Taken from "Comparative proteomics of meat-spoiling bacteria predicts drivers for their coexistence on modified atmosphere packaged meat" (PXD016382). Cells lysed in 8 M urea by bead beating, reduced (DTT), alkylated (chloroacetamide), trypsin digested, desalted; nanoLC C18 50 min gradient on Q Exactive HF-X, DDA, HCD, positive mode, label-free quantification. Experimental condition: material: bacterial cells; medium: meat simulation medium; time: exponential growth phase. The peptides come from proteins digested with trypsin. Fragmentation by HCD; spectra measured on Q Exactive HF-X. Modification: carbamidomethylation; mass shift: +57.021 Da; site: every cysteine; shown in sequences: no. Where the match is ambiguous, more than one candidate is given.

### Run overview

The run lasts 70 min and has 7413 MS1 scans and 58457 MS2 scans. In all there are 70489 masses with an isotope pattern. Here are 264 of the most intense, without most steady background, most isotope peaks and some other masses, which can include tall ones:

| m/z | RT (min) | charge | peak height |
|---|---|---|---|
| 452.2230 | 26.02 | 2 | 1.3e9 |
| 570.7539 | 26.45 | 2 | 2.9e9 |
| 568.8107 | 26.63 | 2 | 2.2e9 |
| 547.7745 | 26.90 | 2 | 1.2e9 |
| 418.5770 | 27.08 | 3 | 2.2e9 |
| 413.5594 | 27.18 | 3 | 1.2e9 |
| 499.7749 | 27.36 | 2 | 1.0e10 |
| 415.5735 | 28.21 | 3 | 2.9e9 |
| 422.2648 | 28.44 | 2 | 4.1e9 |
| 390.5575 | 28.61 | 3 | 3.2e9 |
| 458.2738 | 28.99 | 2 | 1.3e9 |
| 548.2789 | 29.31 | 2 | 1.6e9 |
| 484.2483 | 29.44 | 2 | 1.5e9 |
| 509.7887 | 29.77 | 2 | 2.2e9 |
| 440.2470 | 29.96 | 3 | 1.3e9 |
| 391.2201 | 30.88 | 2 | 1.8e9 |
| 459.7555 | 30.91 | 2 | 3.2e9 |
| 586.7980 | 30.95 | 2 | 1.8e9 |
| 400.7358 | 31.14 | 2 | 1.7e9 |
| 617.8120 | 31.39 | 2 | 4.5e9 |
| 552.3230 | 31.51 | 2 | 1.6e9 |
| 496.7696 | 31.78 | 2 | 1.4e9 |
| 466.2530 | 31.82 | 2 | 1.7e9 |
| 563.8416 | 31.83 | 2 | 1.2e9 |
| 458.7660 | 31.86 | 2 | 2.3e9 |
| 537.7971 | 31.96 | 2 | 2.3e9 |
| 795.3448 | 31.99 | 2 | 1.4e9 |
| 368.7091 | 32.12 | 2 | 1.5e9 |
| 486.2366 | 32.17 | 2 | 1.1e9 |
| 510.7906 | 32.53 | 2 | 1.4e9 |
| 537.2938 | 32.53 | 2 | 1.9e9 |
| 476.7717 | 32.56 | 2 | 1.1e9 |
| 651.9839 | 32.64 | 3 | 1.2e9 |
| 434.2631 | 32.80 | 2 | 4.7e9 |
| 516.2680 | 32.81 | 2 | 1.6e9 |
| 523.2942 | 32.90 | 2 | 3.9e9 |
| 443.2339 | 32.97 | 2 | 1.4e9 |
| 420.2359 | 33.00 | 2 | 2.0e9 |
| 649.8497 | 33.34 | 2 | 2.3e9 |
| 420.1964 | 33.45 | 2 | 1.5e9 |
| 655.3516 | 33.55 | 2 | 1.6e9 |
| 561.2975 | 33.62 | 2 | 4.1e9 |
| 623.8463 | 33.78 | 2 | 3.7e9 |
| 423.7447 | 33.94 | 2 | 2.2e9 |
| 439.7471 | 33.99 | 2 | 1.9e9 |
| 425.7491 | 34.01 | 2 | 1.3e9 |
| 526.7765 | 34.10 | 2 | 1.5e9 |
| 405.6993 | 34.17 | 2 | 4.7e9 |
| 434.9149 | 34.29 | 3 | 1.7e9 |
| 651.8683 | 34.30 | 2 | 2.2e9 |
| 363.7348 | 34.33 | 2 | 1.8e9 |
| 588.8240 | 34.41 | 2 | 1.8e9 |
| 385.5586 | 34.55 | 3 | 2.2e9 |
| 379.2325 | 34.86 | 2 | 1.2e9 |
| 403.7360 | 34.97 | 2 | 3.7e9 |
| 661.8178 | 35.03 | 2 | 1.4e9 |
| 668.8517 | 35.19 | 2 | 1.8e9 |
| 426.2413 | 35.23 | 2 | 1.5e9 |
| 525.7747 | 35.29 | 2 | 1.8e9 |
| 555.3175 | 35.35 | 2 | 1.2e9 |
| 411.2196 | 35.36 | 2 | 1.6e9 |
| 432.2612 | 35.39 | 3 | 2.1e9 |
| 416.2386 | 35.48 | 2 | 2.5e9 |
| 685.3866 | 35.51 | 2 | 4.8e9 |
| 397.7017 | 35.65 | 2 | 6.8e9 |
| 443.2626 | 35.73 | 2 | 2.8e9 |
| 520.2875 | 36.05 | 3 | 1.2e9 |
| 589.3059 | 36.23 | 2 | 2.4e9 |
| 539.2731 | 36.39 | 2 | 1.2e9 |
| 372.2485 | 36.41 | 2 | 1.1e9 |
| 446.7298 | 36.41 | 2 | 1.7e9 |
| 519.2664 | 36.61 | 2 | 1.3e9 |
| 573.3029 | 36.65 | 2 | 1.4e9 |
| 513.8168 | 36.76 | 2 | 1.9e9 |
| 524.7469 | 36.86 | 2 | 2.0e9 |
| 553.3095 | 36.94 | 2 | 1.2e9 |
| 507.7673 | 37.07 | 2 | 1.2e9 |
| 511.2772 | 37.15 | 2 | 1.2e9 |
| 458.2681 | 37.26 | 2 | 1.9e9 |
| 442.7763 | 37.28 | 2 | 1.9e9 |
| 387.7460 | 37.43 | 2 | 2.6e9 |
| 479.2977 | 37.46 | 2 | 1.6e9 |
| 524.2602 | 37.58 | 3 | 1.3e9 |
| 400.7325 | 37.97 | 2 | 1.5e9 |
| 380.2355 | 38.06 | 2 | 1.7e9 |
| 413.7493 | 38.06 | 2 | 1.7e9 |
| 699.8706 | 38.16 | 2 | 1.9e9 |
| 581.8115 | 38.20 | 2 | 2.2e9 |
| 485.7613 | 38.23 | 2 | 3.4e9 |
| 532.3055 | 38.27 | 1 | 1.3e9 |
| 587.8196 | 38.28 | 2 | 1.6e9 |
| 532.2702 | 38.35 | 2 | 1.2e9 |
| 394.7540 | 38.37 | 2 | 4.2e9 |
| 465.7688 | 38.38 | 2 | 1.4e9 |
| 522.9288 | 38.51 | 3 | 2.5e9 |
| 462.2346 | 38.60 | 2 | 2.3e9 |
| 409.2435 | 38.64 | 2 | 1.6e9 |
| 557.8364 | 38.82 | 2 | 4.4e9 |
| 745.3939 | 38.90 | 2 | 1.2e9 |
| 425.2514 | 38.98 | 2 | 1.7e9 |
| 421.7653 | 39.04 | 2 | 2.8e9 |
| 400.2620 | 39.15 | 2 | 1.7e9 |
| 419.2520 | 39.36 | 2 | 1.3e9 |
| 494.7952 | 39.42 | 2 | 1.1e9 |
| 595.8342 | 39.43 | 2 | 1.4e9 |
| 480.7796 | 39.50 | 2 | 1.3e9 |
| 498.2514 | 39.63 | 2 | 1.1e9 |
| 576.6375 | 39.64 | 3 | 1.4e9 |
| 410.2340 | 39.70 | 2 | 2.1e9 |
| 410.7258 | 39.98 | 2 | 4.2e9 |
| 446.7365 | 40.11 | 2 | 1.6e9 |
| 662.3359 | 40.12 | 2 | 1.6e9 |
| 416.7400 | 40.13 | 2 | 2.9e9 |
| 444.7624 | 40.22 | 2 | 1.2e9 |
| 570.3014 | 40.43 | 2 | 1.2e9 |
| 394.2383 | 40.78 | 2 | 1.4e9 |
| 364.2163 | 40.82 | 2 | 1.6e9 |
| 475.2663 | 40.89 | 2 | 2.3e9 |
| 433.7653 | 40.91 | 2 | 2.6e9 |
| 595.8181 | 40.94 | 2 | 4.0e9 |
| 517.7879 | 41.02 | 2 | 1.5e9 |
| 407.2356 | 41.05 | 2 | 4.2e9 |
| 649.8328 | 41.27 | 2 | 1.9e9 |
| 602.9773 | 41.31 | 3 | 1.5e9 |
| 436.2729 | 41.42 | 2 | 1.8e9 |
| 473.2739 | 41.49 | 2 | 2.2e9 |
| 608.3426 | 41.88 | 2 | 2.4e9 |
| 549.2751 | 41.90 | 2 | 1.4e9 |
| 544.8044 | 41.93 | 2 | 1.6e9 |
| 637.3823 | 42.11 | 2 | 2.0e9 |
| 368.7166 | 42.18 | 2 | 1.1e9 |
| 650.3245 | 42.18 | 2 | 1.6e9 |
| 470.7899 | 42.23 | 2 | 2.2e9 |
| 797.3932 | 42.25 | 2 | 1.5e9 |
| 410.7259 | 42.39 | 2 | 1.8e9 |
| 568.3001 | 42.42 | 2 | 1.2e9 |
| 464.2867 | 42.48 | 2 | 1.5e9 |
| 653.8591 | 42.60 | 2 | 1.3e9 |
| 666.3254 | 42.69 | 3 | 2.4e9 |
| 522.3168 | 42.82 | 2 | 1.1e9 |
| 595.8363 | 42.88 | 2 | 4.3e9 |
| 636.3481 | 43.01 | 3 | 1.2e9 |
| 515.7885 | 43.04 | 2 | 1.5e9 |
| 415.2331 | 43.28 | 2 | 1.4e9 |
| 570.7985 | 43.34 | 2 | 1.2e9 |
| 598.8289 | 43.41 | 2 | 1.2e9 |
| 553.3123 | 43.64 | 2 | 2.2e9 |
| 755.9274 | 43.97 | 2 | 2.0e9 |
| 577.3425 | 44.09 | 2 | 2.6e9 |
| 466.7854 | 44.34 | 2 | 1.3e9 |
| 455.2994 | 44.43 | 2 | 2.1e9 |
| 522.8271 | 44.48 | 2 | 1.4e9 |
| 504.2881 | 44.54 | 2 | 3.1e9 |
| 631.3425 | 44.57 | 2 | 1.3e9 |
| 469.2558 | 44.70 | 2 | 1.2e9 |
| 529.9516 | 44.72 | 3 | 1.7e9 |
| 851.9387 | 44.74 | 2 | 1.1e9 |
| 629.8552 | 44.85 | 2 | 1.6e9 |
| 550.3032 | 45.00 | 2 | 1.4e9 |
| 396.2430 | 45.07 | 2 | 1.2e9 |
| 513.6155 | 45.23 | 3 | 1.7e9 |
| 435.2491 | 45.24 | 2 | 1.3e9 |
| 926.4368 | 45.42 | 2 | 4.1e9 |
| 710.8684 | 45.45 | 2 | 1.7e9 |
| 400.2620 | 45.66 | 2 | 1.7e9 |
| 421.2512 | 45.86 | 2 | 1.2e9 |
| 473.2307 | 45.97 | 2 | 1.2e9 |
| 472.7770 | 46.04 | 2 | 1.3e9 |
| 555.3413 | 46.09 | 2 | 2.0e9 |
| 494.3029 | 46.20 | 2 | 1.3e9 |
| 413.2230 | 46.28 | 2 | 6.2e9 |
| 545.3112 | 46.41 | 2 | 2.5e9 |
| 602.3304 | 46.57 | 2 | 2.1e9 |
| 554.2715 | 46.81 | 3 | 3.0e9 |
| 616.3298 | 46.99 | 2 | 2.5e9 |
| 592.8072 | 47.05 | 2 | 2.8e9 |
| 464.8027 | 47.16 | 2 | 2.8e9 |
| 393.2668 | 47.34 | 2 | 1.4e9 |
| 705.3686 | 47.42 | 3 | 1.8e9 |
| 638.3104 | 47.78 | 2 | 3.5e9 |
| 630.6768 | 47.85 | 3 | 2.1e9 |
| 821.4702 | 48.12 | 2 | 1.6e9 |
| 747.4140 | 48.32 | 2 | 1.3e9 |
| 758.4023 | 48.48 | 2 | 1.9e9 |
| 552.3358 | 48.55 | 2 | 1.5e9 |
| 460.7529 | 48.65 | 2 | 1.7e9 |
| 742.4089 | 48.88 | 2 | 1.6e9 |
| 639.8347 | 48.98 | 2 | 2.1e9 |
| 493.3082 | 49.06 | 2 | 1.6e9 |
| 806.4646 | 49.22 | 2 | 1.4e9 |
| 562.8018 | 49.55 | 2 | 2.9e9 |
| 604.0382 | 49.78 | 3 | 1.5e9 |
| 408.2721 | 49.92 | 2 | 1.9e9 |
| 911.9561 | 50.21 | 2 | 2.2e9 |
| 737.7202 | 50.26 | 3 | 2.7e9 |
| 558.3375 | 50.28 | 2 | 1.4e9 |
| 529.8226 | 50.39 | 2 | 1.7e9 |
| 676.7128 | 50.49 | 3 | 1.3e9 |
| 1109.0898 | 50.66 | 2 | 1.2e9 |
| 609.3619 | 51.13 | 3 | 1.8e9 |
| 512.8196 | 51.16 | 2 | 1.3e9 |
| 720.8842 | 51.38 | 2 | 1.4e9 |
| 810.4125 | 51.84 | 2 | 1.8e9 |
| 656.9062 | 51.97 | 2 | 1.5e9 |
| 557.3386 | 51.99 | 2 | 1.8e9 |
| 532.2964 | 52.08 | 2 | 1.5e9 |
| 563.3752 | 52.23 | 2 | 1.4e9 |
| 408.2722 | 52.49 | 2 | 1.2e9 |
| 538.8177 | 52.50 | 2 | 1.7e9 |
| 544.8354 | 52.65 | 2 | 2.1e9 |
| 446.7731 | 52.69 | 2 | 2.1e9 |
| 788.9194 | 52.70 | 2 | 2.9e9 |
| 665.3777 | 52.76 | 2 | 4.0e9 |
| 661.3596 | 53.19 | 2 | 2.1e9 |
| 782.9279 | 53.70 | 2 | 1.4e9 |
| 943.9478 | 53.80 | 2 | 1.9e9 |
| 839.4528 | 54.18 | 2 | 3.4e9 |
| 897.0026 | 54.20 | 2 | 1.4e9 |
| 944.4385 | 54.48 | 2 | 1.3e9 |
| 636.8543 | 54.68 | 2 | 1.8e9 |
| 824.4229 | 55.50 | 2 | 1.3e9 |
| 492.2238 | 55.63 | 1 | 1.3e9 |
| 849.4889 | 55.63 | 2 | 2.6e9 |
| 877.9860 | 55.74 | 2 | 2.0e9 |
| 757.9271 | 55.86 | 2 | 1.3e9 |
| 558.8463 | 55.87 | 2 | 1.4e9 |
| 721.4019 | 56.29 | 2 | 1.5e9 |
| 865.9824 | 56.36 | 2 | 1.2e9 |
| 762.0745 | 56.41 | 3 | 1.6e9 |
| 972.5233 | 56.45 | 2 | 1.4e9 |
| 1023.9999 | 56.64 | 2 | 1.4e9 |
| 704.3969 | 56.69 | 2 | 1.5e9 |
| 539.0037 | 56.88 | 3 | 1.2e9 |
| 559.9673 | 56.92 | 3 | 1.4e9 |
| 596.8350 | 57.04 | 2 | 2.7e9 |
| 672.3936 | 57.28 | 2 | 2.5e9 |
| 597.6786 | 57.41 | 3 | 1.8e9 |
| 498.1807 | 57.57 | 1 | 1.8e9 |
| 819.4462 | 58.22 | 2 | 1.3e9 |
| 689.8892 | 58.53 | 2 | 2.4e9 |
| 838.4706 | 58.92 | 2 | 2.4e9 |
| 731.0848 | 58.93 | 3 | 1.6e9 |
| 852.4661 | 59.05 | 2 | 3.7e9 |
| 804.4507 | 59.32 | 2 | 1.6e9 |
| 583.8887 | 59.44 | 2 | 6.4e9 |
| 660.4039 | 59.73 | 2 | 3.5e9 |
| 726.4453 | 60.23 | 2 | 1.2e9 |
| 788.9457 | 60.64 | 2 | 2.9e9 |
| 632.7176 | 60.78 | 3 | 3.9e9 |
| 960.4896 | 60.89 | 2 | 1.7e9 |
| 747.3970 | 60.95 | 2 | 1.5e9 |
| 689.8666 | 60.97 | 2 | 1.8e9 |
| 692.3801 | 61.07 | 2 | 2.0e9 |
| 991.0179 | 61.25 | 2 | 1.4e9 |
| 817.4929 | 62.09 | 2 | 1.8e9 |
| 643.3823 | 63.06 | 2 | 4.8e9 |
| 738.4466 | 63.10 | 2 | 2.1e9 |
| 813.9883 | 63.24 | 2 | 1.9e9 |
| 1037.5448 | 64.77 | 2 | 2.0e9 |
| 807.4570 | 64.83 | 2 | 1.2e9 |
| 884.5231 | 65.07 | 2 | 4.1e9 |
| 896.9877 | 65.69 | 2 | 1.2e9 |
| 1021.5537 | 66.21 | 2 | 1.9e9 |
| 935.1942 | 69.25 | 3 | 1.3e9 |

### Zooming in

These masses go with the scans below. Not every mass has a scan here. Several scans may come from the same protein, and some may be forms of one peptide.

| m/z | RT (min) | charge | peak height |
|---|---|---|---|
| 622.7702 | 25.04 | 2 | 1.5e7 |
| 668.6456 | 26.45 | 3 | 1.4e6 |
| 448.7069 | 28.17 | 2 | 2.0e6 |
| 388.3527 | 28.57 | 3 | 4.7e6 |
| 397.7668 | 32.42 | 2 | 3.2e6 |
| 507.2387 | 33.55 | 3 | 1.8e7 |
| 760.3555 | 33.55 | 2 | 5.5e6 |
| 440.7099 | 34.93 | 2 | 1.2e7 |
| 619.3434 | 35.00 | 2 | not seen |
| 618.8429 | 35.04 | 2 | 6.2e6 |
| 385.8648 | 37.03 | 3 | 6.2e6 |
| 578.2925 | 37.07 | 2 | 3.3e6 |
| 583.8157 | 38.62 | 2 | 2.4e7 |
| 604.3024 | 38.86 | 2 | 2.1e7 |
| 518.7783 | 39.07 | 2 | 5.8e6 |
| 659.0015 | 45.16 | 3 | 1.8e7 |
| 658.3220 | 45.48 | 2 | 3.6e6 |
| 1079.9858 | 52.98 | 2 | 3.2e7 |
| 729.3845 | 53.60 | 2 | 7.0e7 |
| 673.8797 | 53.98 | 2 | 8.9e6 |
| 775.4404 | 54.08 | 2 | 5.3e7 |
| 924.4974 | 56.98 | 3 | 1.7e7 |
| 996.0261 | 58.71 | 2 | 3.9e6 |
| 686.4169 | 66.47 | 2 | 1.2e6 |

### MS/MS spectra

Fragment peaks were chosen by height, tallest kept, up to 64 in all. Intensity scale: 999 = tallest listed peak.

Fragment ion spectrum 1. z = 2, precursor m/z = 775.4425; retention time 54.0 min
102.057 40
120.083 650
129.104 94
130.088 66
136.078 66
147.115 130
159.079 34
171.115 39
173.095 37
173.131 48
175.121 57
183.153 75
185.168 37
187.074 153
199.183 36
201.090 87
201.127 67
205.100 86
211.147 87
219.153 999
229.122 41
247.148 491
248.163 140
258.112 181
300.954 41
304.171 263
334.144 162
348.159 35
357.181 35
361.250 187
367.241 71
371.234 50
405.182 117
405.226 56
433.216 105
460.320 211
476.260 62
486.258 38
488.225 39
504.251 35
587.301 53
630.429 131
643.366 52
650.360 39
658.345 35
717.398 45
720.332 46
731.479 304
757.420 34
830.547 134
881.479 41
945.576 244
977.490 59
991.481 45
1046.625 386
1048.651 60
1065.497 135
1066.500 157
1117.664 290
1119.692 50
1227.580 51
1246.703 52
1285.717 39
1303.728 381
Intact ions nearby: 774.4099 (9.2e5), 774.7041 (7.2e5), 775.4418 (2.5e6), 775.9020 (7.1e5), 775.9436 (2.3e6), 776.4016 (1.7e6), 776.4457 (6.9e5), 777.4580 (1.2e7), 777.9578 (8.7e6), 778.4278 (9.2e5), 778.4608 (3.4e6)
Fragment matches:
147.115 y1 +K
248.163 y2 +T
361.250 y3 +L
460.320 y4 +V
630.429 y6 +GI
731.479 y7 +T
830.547 y8 +V
945.576 y9 +D
1046.625 y10 +T
1117.664 y11 +A
1246.703 y12 +E
1303.728 y13 +G
247.148 b2 +VF
304.171 b3 +G
433.216 b4 +E
504.251 b5 +A
720.332 b7 +TD
129.104 y1-H2O
130.088 y1-NH3
1285.717 y13-H2O
643.366 y13-H2O++
717.398 y14-NH3++
219.153 a2
476.260 a5
159.079 internal TG
171.115 internal GI
173.095 internal AT
173.131 internal VT-CO
187.074 internal GE
201.090 internal EA
201.127 internal VT
205.100 internal FG
258.112 internal GEA
334.144 internal FGE
371.234 internal VTGI
405.182 internal FGEA
102.057 E immonium
120.083 F immonium
Interpretation: VFGEATDVTGIVLTK - confident, 99%

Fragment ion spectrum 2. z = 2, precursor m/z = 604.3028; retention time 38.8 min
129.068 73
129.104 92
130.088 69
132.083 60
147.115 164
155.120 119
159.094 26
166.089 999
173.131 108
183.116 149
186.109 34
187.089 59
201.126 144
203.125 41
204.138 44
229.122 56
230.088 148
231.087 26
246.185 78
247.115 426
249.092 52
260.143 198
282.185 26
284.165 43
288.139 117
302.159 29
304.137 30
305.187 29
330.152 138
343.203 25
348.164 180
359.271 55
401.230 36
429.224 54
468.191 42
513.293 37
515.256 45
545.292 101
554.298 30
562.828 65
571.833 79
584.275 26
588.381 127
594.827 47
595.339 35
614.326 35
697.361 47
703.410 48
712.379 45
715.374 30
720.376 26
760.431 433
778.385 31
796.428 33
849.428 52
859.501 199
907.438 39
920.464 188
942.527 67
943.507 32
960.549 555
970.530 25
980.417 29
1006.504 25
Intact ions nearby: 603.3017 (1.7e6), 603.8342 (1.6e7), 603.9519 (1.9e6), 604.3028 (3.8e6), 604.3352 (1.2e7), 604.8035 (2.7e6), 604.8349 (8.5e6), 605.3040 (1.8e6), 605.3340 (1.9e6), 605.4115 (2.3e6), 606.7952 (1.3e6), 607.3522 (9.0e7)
Fragment matches:
147.115 y1 +K
720.376 y6
849.428 y7 +E
920.464 y8 +A
288.139 b2 +TW
129.104 y1-H2O
130.088 y1-NH3
260.143 a2
159.094 W immonium
Interpretation: TWAECQALTK - probable, 90%
Further peaks fit a co-eluting peptide: VM[Oxidation]TVGDTQLVK (2+, m/z 603.83): y2 246.185, b2 247.115, b3 348.164, y3 359.271, y5 588.381, y6 703.410, y7 760.431, y8 859.501, y9 960.549

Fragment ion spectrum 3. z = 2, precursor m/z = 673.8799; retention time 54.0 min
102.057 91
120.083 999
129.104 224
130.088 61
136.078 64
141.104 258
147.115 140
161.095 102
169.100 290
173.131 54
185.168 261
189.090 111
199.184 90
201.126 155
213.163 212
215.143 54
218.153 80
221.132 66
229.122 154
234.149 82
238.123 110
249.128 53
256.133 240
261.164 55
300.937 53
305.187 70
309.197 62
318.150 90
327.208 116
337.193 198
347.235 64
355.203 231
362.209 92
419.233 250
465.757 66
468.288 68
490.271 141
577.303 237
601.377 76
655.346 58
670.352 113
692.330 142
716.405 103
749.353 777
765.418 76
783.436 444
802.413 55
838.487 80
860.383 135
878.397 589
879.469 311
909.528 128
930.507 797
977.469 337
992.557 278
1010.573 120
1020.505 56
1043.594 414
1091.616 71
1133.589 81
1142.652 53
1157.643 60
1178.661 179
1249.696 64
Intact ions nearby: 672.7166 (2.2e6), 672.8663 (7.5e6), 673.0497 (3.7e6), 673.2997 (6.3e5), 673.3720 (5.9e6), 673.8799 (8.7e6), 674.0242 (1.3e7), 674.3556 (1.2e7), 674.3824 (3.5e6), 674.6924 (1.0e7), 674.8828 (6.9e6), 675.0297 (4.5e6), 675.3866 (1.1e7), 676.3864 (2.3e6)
Fragment matches:
147.115 y1 +K
218.153 y2 +A
601.377 y6
716.405 y7 +D
879.469 y8 +Y
992.557 y9 +I
1091.616 y10 +V
1178.661 y11 +S
1249.696 y12 +A
169.100 b2 +PA
256.133 b3 +S
355.203 b4 +V
468.288 b5 +I
930.507 b9
129.104 y1-H2O
130.088 y1-NH3
201.126 y2-NH3
238.123 b3-H2O
337.193 b4-H2O
141.104 a2
327.208 a4
136.078 Y immonium
Interpretation: PASVIYDALQAAK - confident, 99%

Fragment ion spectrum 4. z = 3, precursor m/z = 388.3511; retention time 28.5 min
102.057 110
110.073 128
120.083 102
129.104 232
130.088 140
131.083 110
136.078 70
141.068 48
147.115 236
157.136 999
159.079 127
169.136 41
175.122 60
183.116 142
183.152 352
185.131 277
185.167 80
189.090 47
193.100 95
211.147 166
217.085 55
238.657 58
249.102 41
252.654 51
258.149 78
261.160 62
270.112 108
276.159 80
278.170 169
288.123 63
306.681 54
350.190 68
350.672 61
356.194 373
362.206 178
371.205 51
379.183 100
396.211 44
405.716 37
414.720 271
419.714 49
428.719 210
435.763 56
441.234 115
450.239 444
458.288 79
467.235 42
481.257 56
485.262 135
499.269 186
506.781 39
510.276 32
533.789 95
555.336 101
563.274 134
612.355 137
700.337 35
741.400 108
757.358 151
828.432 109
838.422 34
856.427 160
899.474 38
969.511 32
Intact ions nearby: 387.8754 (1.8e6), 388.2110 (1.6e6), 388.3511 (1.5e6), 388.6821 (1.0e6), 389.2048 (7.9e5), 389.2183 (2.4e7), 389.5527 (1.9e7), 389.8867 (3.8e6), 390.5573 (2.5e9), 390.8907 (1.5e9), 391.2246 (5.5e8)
Fragment matches: -
Interpretation: not identified

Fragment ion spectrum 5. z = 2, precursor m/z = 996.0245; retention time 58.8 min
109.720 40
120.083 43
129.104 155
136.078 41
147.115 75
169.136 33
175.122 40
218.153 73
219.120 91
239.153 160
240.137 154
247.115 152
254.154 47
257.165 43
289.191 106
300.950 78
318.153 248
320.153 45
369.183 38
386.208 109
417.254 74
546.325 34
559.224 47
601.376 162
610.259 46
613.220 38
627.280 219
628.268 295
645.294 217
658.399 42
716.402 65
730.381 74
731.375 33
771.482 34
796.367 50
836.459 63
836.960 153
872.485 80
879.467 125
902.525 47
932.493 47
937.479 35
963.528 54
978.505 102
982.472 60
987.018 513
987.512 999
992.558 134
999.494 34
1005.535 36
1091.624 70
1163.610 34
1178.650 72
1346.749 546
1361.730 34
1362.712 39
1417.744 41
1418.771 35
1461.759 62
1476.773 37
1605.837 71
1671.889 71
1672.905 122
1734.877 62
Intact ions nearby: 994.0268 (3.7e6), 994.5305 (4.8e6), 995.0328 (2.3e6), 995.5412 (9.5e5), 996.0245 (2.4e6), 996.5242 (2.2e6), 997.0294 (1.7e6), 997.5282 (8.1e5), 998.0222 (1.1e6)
Relative to scan 3, this peptide measures about 644.29 Da heavier. Shared peaks include scan 3's y1, y2, y6, y7, y8, y9, y10 and y11. Shifted by that mass: that scan's b4 to 999.494 (b10 here).
Fragment matches:
147.115 y1 +K
218.153 y2 +A
289.191 y3 +A
417.254 y4 +Q
601.376 y6 +AL
716.402 y7 +D
879.467 y8 +Y
992.558 y9 +I
1091.624 y10 +V
1178.650 y11 +S
1346.749 y13 +PA
1605.837 y16 +GSD
1734.877 y17 +E
257.165 b2 +QK
386.208 b3 +E
645.294 b6 +GSD
999.494 b10
129.104 y1-H2O
239.153 b2-H2O
240.137 b2-NH3
369.183 b3-NH3
627.280 b6-H2O
628.268 b6-NH3
796.367 b8-NH3
982.472 b10-NH3
987.018 parent-H2O++
987.512 parent-NH3++
136.078 Y immonium
Interpretation: QKEGSDPASVIYDALQAAK - confident, 99%

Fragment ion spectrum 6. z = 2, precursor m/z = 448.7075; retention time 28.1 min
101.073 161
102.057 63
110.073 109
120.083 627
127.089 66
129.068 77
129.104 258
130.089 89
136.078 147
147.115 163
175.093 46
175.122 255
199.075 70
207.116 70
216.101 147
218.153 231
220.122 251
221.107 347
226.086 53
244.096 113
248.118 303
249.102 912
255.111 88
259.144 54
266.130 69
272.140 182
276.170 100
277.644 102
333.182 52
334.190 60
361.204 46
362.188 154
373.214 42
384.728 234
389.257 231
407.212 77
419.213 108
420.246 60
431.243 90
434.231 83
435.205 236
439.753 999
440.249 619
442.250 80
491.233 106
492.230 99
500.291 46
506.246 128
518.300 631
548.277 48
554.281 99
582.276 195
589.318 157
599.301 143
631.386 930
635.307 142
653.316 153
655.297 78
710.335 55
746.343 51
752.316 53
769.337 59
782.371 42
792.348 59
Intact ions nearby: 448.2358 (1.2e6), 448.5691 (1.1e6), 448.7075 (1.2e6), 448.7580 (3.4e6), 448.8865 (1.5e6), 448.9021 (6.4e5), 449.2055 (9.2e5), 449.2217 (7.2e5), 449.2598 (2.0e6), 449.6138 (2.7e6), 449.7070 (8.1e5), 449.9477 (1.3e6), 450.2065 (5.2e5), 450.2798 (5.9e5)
Fragment matches:
175.122 y1 +R
419.213 y3 +PM[Oxidation]
506.246 y4 +S
653.316 y5 +F
244.096 b2 +NE
442.250 y4-CH4SO
589.318 y5-CH4SO
635.307 y5-H2O
226.086 b2-H2O
216.101 a2
102.057 E immonium
120.083 F immonium
Interpretation: NEFSPM[Oxidation]R - probable, 90%
Further peaks fit a co-eluting peptide: DRYFQSNTDAK (3+, m/z 448.88): y1 147.115, y2 218.153, b2 272.140, y3 333.182, y4 434.231, b3 435.205, y5 548.277, b4 582.276, b5 710.335

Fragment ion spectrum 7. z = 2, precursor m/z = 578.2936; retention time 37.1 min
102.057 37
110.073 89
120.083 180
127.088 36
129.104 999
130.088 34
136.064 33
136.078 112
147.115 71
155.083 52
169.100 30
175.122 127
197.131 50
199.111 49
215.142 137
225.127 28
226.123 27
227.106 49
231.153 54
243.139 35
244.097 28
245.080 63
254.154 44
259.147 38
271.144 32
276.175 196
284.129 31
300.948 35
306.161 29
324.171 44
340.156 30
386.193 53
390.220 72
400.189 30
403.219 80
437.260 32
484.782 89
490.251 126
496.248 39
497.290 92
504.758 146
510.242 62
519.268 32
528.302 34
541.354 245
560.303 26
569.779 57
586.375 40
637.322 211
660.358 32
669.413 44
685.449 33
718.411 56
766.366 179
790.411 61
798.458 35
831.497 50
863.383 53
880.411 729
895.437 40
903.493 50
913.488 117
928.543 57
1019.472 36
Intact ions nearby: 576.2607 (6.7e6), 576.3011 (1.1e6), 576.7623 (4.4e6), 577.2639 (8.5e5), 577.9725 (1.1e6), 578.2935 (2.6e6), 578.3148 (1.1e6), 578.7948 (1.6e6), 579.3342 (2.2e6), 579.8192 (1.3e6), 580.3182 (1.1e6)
Fragment matches:
175.122 y1 +R
306.161 y2 +M
403.219 y3 +P
490.251 y4 +S
637.322 y5 +F
766.366 y6 +E
880.411 y7 +N
504.758 y8++ +K
276.175 b2 +FK
390.220 b3 +N
519.268 b4 +E
386.193 y3-NH3
863.383 y7-NH3
496.248 y8-NH3++
259.147 b2-NH3
569.779 parent-NH3++
102.057 E immonium
120.083 F immonium
Interpretation: FKNEFSPMR - confident, 99%
Further peaks fit a co-eluting peptide: EIDEQPGVIR (2+, m/z 578.31): b2 243.139, y5 541.354, y6 669.413, y7 798.458, y8 913.488

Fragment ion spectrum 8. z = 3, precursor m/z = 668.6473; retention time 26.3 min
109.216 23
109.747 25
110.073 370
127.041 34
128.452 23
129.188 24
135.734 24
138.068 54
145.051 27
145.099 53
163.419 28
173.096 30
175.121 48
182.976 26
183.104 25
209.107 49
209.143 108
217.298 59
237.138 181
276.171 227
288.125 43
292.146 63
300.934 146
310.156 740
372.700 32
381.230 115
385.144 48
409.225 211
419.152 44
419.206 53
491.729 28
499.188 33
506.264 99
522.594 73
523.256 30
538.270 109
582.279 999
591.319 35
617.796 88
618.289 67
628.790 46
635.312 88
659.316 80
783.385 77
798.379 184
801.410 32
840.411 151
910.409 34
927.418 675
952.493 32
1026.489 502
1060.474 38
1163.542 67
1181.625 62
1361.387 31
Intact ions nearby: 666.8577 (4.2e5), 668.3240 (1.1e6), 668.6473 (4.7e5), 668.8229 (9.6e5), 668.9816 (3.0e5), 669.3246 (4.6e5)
Fragment matches: -
Interpretation: no peptide assigned

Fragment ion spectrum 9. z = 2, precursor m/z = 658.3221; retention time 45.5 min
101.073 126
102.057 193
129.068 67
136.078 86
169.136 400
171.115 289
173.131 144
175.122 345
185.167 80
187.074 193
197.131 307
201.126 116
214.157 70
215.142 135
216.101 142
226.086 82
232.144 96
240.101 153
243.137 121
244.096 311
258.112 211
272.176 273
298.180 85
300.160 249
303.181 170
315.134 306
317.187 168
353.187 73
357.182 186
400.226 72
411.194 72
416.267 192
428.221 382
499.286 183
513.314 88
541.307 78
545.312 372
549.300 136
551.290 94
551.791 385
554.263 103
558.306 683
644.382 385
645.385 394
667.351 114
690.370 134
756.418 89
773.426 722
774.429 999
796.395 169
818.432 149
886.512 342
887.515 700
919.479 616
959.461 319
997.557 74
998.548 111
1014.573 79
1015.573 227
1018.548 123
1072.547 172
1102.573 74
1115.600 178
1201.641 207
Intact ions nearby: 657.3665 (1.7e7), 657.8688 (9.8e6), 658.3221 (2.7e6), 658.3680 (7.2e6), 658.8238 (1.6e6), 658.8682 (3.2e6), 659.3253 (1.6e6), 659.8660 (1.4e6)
Fragment matches:
175.122 y1 +R
554.263 y4 +SYE
667.351 y5 +L
796.395 y6 +E
959.461 y7 +Y
1072.547 y8 +L
244.096 b2 +NE
357.182 b3 +L
226.086 b2-H2O
216.101 a2
102.057 E immonium
136.078 Y immonium
Interpretation: NELYELSYER - probable, 90%
Further peaks fit a co-eluting peptide: LGEQIEVEIQR (2+, m/z 657.37): b2 171.115, b3 300.160, y2 303.181, y3 416.267, b4 428.221, b5 541.307, y4 545.312, y5 644.382, y6 773.426, y7 886.512, y8 1014.573

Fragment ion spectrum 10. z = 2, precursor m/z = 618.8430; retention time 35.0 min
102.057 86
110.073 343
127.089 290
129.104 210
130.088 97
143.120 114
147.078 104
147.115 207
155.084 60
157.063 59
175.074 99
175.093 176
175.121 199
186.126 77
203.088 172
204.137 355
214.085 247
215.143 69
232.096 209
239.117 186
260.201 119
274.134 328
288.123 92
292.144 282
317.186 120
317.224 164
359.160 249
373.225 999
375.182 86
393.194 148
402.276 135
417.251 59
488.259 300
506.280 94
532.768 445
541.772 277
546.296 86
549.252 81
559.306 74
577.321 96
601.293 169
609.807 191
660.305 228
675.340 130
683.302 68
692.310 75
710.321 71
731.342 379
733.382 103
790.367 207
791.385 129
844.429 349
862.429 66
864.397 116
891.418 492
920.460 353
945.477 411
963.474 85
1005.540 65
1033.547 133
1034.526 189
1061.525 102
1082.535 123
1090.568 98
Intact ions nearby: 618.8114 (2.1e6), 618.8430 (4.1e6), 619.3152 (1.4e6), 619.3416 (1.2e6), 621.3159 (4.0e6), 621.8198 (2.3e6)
Fragment matches:
147.115 y1 +K
204.137 y2 +G
317.224 y3 +L
920.460 b8
1033.547 b9 +L
1090.568 b10 +G
129.104 y1-H2O
130.088 y1-NH3
186.126 y2-H2O
102.057 E immonium
Interpretation: RAIEYASELGK - probable, 90%

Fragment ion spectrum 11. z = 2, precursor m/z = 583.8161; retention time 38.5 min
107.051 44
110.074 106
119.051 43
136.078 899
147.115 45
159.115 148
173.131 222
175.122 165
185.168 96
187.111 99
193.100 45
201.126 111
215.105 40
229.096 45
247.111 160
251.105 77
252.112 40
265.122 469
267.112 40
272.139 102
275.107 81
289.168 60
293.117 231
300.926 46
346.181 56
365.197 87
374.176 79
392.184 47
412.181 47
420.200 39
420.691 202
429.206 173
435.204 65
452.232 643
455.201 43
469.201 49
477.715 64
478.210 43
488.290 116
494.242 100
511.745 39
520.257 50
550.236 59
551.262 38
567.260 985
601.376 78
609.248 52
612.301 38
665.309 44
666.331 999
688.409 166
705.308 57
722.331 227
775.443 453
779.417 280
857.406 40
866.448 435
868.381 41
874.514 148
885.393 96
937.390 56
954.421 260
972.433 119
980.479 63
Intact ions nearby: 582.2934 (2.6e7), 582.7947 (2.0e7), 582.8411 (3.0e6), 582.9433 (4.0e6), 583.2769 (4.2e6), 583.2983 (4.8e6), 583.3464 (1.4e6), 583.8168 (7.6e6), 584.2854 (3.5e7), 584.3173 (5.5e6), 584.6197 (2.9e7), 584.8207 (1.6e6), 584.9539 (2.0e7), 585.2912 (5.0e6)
Fragment matches:
147.115 y1 +K
488.290 y4 +NNI
601.376 y5 +I
688.409 y6 +S
775.443 y7 +S
874.514 y8 +V
293.117 b2 +EY
392.184 b3 +V
275.107 b2-H2O
374.176 b3-H2O
265.122 a2
136.078 Y immonium
Interpretation: EYVSSINNIK - confident, 99%
Further peaks fit a co-eluting peptide: LNHEGNGYSLVDYNR (3+, m/z 584.29): y1 175.122, y2 289.168, b3 365.197, y3 452.232, b4 494.242, b5 551.262, y4 567.260, b6 665.309, y5 666.331, b7 722.331, y6 779.417, y7 866.448, b8 885.393, b9 972.433

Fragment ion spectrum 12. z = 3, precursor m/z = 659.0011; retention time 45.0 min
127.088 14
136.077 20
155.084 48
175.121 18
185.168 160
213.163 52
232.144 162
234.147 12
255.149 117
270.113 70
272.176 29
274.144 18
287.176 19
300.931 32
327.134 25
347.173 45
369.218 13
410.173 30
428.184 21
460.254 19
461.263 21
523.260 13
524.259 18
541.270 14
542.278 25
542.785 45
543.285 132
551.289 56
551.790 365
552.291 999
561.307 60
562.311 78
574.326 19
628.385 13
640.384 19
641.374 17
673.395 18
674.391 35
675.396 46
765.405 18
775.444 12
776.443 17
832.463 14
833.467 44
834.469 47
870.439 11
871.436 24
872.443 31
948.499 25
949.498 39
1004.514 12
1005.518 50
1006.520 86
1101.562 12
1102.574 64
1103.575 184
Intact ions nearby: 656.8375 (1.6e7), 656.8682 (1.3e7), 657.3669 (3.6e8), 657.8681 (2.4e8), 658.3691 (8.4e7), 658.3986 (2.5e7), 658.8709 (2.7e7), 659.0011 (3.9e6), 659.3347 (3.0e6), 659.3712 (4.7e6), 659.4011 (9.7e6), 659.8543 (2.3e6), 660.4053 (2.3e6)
Fragment matches:
574.326 y5
673.395 y6 +V
524.259 y9++ +NEM
136.077 Y immonium
Interpretation: VAAHTGVEYNEMVDQIAK - possible, 60%

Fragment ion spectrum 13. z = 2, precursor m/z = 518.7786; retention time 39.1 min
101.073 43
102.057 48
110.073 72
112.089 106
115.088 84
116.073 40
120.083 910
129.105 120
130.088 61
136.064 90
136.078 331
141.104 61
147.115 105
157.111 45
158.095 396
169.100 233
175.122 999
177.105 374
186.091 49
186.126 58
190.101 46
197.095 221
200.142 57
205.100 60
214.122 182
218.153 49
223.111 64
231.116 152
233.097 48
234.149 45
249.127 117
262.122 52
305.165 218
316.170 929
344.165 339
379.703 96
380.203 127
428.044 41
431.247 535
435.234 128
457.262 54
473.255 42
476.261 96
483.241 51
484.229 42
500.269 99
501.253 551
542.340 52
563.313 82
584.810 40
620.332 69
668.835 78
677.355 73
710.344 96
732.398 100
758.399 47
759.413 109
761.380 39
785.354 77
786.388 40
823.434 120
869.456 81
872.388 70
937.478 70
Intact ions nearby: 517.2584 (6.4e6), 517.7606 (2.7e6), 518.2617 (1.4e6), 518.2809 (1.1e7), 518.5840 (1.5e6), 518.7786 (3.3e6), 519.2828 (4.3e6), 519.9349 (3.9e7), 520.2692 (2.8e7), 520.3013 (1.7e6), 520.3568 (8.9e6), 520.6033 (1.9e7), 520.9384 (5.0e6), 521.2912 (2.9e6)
Fragment matches:
147.115 y1 +K
234.149 y2 +S
563.313 y5 +SEL
710.344 y6 +M[Oxidation]
823.434 y7 +L
937.478 y8 +N
214.122 b2 +VN
129.105 y1-H2O
130.088 y1-NH3
197.095 b2-NH3
786.388 b7-NH3
186.126 a2
102.057 E immonium
Interpretation: VNLM[Oxidation]SELSK - probable, 90%

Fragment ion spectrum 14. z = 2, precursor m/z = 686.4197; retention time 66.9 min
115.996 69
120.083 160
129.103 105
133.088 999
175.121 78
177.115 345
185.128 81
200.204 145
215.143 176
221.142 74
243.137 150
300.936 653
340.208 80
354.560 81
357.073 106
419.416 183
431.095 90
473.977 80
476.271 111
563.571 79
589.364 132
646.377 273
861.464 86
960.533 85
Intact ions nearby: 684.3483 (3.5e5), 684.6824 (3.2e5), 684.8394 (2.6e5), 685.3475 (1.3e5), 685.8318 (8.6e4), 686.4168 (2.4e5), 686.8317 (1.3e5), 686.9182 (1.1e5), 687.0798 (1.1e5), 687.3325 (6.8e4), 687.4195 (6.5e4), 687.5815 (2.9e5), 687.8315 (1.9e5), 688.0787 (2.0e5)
Fragment matches: -
Interpretation: no reliable match

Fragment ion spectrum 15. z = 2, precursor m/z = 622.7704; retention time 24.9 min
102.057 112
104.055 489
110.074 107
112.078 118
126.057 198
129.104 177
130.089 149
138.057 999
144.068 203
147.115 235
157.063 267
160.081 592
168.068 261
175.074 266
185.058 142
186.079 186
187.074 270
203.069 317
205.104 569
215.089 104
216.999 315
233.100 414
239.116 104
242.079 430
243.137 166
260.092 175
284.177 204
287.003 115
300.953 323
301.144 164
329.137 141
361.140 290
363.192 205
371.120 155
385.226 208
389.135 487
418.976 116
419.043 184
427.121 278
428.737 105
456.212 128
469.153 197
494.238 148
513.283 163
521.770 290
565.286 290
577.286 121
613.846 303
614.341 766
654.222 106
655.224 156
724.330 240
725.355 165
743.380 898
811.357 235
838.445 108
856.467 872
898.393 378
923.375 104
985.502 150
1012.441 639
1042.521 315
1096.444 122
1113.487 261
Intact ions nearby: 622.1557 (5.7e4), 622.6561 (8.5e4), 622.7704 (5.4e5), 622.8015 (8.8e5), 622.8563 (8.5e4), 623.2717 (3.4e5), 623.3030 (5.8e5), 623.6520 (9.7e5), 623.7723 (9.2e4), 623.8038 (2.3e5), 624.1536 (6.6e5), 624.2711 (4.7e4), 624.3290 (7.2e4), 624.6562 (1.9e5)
Fragment matches:
147.115 y1 +K
363.192 y3 +TD
494.238 y4 +M
724.330 y6 +TE
811.357 y7 +S
898.393 y8 +S
1012.441 y9 +N
1113.487 y10 +T
233.100 b2 +MT
129.104 y1-H2O
130.089 y1-NH3
215.089 b2-H2O
329.137 b3-H2O
205.104 a2
102.057 E immonium
104.055 M immonium
Interpretation: MTNSSTEMTDK - confident, 99%

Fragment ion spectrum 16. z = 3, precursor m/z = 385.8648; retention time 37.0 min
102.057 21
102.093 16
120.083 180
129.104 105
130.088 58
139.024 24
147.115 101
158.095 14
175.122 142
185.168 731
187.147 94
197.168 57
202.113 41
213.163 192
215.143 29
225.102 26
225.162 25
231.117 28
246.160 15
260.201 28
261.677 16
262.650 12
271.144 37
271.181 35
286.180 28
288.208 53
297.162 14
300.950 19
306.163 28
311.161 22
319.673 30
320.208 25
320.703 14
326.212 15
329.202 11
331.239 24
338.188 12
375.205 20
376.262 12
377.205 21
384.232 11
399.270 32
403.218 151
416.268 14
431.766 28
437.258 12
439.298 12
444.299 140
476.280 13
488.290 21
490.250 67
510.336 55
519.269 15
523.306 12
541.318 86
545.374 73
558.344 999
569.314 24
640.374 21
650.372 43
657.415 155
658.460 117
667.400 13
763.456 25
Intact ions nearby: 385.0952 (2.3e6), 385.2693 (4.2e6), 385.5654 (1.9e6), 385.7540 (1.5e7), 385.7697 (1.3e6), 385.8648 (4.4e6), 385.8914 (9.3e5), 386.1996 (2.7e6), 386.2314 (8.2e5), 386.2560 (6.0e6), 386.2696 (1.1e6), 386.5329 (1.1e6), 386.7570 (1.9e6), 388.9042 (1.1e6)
The same neutral mass as scan 7, in a different charge state and at about the same time. Recurring here: that scan's b4, y1, y2, y3 and y4.
Fragment matches:
175.122 y1 +R
306.163 y2 +M
403.218 y3 +P
202.113 y3++
490.250 y4 +S
519.269 b4
158.095 y1-NH3
102.057 E immonium
120.083 F immonium
Interpretation: FKNEFSPMR - probable, 90%

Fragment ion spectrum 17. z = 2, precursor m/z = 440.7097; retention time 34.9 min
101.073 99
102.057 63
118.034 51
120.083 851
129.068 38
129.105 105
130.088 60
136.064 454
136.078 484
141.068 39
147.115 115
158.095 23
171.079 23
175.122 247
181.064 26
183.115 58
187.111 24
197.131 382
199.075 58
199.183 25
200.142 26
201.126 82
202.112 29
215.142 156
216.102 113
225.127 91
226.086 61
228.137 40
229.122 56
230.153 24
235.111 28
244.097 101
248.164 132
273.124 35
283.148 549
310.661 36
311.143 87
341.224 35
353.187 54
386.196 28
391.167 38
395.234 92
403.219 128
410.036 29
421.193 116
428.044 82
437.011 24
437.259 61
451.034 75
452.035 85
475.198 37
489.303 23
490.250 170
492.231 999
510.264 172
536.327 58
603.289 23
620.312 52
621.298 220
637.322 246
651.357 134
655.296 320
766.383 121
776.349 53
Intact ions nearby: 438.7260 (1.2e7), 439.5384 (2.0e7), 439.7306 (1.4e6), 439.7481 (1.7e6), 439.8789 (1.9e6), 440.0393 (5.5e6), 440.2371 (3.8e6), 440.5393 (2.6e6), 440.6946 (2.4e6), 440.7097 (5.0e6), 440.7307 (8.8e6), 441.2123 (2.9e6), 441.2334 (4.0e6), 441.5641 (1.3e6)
Relative to scan 6, this peptide measures about 16.00 Da lighter. Recurring here: scan 6's b2 and y1. Moved by the same mass: scan 6's y3 to 403.219, y4 to 490.250, y5 to 637.322.
Fragment matches:
175.122 y1 +R
403.219 y3 +PM
490.250 y4 +S
637.322 y5 +F
244.097 b2 +NE
391.167 b3 +F
158.095 y1-NH3
386.196 y3-NH3
226.086 b2-H2O
216.102 a2
102.057 E immonium
120.083 F immonium
Interpretation: NEFSPMR - probable, 90%

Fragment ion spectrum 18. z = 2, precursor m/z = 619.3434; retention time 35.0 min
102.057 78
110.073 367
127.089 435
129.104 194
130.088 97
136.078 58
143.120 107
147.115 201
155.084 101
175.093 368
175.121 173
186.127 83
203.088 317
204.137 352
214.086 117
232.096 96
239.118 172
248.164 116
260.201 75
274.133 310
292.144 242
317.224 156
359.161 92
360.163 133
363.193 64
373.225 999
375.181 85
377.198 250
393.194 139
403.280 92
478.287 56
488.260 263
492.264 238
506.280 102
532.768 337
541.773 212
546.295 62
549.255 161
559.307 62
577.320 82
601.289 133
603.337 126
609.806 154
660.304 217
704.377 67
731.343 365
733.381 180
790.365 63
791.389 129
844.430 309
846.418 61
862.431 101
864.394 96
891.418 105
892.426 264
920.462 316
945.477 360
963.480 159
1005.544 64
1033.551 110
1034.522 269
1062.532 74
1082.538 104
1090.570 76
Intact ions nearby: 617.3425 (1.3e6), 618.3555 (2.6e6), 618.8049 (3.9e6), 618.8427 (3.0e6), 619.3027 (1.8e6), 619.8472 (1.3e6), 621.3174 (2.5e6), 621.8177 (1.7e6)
Fragment matches:
147.115 y1 +K
204.137 y2 +G
317.224 y3 +L
704.377 b6
920.462 b8 +SE
1033.551 b9 +L
1090.570 b10 +G
129.104 y1-H2O
130.088 y1-NH3
186.127 y2-H2O
102.057 E immonium
136.078 Y immonium
Interpretation: RAIEYASELGK isolated at M+1 - probable, 85%

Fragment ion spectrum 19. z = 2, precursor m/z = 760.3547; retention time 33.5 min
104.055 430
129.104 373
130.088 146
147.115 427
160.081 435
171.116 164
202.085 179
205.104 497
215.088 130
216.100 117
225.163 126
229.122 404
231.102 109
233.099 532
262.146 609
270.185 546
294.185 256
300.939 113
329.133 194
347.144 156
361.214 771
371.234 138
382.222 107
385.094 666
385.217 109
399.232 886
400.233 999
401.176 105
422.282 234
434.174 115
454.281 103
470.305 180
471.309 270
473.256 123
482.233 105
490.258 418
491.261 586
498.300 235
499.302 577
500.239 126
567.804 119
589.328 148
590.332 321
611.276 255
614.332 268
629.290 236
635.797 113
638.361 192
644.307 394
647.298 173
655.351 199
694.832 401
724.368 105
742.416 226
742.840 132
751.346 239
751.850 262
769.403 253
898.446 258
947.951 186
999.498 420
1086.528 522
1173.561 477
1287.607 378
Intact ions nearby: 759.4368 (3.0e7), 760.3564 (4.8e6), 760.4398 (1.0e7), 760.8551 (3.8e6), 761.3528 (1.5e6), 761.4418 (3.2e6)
Against scan 15, the neutral mass is about 275.17 Da heavier. Recurring here: that scan's b2 and y1. Moved by the same mass: scan 15's y3 to 638.361 (y5 here), y4 to 769.403 (y6 here), y6 to 999.498 (y8 here), y7 to 1086.528 (y9 here), y8 to 1173.561 (y10 here).
Fragment matches:
147.115 y1 +K
294.185 y2 +F
422.282 y3 +K
638.361 y5 +TD
769.403 y6 +M
898.446 y7 +E
999.498 y8 +T
1086.528 y9 +S
1173.561 y10 +S
1287.607 y11 +N
644.307 y11++
694.832 y12++ +T
233.099 b2 +MT
347.144 b3 +N
434.174 b4 +S
129.104 y1-H2O
130.088 y1-NH3
635.797 y11-NH3++
215.088 b2-H2O
329.133 b3-H2O
205.104 a2
751.346 parent-H2O++
104.055 M immonium
751.850 parent-H2O++ isotope
Interpretation: MTNSSTEMTDKFK - confident, 99%

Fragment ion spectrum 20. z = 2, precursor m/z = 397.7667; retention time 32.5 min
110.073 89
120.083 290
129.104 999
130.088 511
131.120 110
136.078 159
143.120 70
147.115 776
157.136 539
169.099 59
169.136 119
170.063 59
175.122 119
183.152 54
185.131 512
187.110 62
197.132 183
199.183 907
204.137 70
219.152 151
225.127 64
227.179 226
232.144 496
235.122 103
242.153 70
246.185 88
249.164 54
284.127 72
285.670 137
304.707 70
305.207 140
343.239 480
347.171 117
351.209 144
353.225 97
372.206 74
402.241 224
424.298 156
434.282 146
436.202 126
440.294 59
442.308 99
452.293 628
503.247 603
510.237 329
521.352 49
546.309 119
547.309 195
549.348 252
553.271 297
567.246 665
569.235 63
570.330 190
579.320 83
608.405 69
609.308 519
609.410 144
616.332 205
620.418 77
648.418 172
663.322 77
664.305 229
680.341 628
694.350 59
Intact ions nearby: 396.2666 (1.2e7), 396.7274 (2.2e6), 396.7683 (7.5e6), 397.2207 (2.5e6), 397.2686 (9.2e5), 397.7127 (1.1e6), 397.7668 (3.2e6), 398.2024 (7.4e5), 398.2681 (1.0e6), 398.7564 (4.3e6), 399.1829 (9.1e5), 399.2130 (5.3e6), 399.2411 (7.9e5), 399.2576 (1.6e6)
Fragment matches:
147.115 y1 +K
246.185 y2 +V
343.239 y3 +P
442.308 y4 +V
225.127 b2 +[Glu->pyro-Glu]-EL
353.225 b3 +K
452.293 b4 +V
549.348 b5 +P
648.418 b6 +V
129.104 y1-H2O
130.088 y1-NH3
424.298 y4-H2O
434.282 b4-H2O
197.132 a2
521.352 a5
620.418 a6
Interpretation: [Glu->pyro-Glu]-ELKVPVK - possible, 45%

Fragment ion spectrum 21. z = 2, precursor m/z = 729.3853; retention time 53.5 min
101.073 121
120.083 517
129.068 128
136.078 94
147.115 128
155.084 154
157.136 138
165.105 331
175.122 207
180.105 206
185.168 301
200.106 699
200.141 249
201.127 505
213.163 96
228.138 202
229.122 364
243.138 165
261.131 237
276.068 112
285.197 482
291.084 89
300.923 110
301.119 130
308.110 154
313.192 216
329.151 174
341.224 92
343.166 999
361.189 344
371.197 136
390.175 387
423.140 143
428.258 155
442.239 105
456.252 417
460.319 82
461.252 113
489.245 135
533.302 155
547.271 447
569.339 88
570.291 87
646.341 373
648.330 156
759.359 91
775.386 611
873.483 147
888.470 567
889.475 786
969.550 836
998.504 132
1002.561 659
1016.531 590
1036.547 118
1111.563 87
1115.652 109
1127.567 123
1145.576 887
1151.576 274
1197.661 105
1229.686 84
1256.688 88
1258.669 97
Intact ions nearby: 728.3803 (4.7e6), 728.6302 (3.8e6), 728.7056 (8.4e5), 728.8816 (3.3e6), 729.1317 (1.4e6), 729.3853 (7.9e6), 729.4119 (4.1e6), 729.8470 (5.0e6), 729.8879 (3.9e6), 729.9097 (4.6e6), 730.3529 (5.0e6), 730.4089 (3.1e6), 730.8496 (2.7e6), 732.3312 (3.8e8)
Fragment matches:
175.122 y1 +R
361.189 y3 +GE
547.271 y4 +W
646.341 y5 +V
775.386 y6 +E
888.470 y7 +L
1016.531 y8 +Q
1145.576 y9 +E
1258.669 y10 +I
129.068 b2 +AG
200.106 b3 +A
313.192 b4 +I
442.239 b5 +E
1127.567 y9-H2O
101.073 a2
285.197 a4
371.197 internal IEQ
Interpretation: AGAIEQLEVWGER - confident, 99%
Further peaks fit a co-eluting peptide: DINIILQDGSIEK (2+, m/z 729.41): y1 147.115, b2 229.122, b3 343.166, b4 456.252, y5 533.302, b5 569.339, y6 648.330, y8 889.475, y9 1002.561, y10 1115.652, y11 1229.686

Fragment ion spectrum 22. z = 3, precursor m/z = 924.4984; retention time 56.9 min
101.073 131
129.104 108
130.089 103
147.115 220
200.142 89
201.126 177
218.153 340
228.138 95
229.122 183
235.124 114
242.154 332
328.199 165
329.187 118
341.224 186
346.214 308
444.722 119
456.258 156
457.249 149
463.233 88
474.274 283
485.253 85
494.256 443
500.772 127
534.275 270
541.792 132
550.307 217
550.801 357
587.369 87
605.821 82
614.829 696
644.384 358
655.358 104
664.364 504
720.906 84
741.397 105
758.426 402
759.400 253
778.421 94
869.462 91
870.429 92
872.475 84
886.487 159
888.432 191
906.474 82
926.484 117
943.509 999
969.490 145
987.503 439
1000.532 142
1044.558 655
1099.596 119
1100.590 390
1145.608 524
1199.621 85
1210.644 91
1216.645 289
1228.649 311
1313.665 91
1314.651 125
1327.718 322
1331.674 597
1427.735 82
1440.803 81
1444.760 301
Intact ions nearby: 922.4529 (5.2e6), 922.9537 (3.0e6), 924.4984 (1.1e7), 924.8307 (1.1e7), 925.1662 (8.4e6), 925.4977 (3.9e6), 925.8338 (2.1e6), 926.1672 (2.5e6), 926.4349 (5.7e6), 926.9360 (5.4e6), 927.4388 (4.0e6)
Fragment matches:
147.115 y1 +K
218.153 y2 +A
346.214 y3 +Q
474.274 y4 +Q
644.384 y6 +GL
758.426 y7 +N
886.487 y8 +Q
943.509 y9 +G
1044.558 y10 +T
1145.608 y11 +T
1216.645 y12 +A
1331.674 y13 +D
1444.760 y14 +I
229.122 b2 +EV
463.233 b4 +PH
534.275 b5 +A
888.432 b8 +PQE
444.722 b8++
987.503 b9 +V
494.256 b9++
1100.590 b10 +L
550.801 b10++
1228.649 b11 +Q
614.829 b11++
1327.718 b12 +V
664.364 b12++
1440.803 b13 +I
720.906 b13++
778.421 b14++ +D
129.104 y1-H2O
130.089 y1-NH3
200.142 y2-H2O
329.187 y3-NH3
457.249 y4-NH3
741.397 y7-NH3
869.462 y8-NH3
926.484 y9-NH3
1199.621 y12-NH3
1313.665 y13-H2O
1314.651 y13-NH3
1427.735 y14-NH3
870.429 b8-H2O
969.490 b9-H2O
485.253 b9-H2O++
541.792 b10-H2O++
1210.644 b11-H2O
605.821 b11-H2O++
655.358 b12-H2O++
906.474 b17-NH3++
201.126 a2
228.138 internal QV
235.124 internal PH
242.154 internal LQ
341.224 internal VLQ
101.073 Q immonium
Interpretation: EVPHAPQEVLQVIDATTGQNGLQQAK - confident, 99%

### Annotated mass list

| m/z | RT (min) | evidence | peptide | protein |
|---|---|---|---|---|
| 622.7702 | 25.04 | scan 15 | MTNSSTEMTDK | ftsY |
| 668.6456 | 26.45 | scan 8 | unlabelled | - |
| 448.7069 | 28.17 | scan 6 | NEFSPM[Oxidation]R | ribonuclease H (A0A1D2LYM6) |
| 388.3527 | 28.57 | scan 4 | unlabelled | - |
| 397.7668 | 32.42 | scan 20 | [Glu->pyro-Glu]-ELKVPVK (only a guess) | ftsY, if the peptide is right |
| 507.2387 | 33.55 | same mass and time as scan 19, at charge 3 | MTNSSTEMTDKFK | ftsY |
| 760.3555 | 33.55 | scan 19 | MTNSSTEMTDKFK | ftsY |
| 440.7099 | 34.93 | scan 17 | NEFSPMR | ribonuclease H (A0A1D2LYM6) |
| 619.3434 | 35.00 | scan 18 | RAIEYASELGK isolated at M+1 | ribonuclease H (A0A1D2LYM6) |
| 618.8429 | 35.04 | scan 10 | RAIEYASELGK | ribonuclease H (A0A1D2LYM6) |
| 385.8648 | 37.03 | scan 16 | FKNEFSPMR | ribonuclease H (A0A1D2LYM6) |
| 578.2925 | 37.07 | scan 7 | FKNEFSPMR | ribonuclease H (A0A1D2LYM6) |
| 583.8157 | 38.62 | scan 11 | EYVSSINNIK | ribonuclease H (A0A1D2LYM6) |
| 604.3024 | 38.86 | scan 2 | TWAECQALTK | ribonuclease H (A0A1D2LYM6) |
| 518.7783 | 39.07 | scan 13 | VNLM[Oxidation]SELSK | ftsY |
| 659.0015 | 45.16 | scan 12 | VAAHTGVEYNEMVDQIAK (uncertain) | ribonuclease H (A0A1D2LYM6), if the peptide is right |
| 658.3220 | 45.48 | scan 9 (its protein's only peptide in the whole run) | NELYELSYER | Uncharacterized protein (A0A1D2LTL2) (rests on one peptide) |
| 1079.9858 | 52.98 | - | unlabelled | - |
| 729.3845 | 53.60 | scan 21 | AGAIEQLEVWGER | ftsY |
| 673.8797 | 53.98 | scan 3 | PASVIYDALQAAK | ftsY |
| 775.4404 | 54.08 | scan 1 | VFGEATDVTGIVLTK | ftsY |
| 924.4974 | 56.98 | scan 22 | EVPHAPQEVLQVIDATTGQNGLQQAK | ftsY |
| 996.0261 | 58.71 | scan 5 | QKEGSDPASVIYDALQAAK | ftsY |
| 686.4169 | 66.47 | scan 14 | unlabelled | - |

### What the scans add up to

- Scans 1, 3, 5, 13, 15, 19, 21 and 22: 8 peptides of Signal recognition particle receptor FtsY (ftsY, A0A1D2KXM9). These scans cover residues 11-23, 161-173, 181-199, 218-226 and 234-274 of its 330 residues. Scan 20 may belong here too.
- Scans 2, 6, 7, 10, 11, 16, 17 and 18: 5 peptides of ribonuclease H (CNY62_00415, A0A1D2LYM6). These scans cover residues 20-29, 103-111, 122-132 and 163-172 of its 200 residues. Scan 12 may belong here too.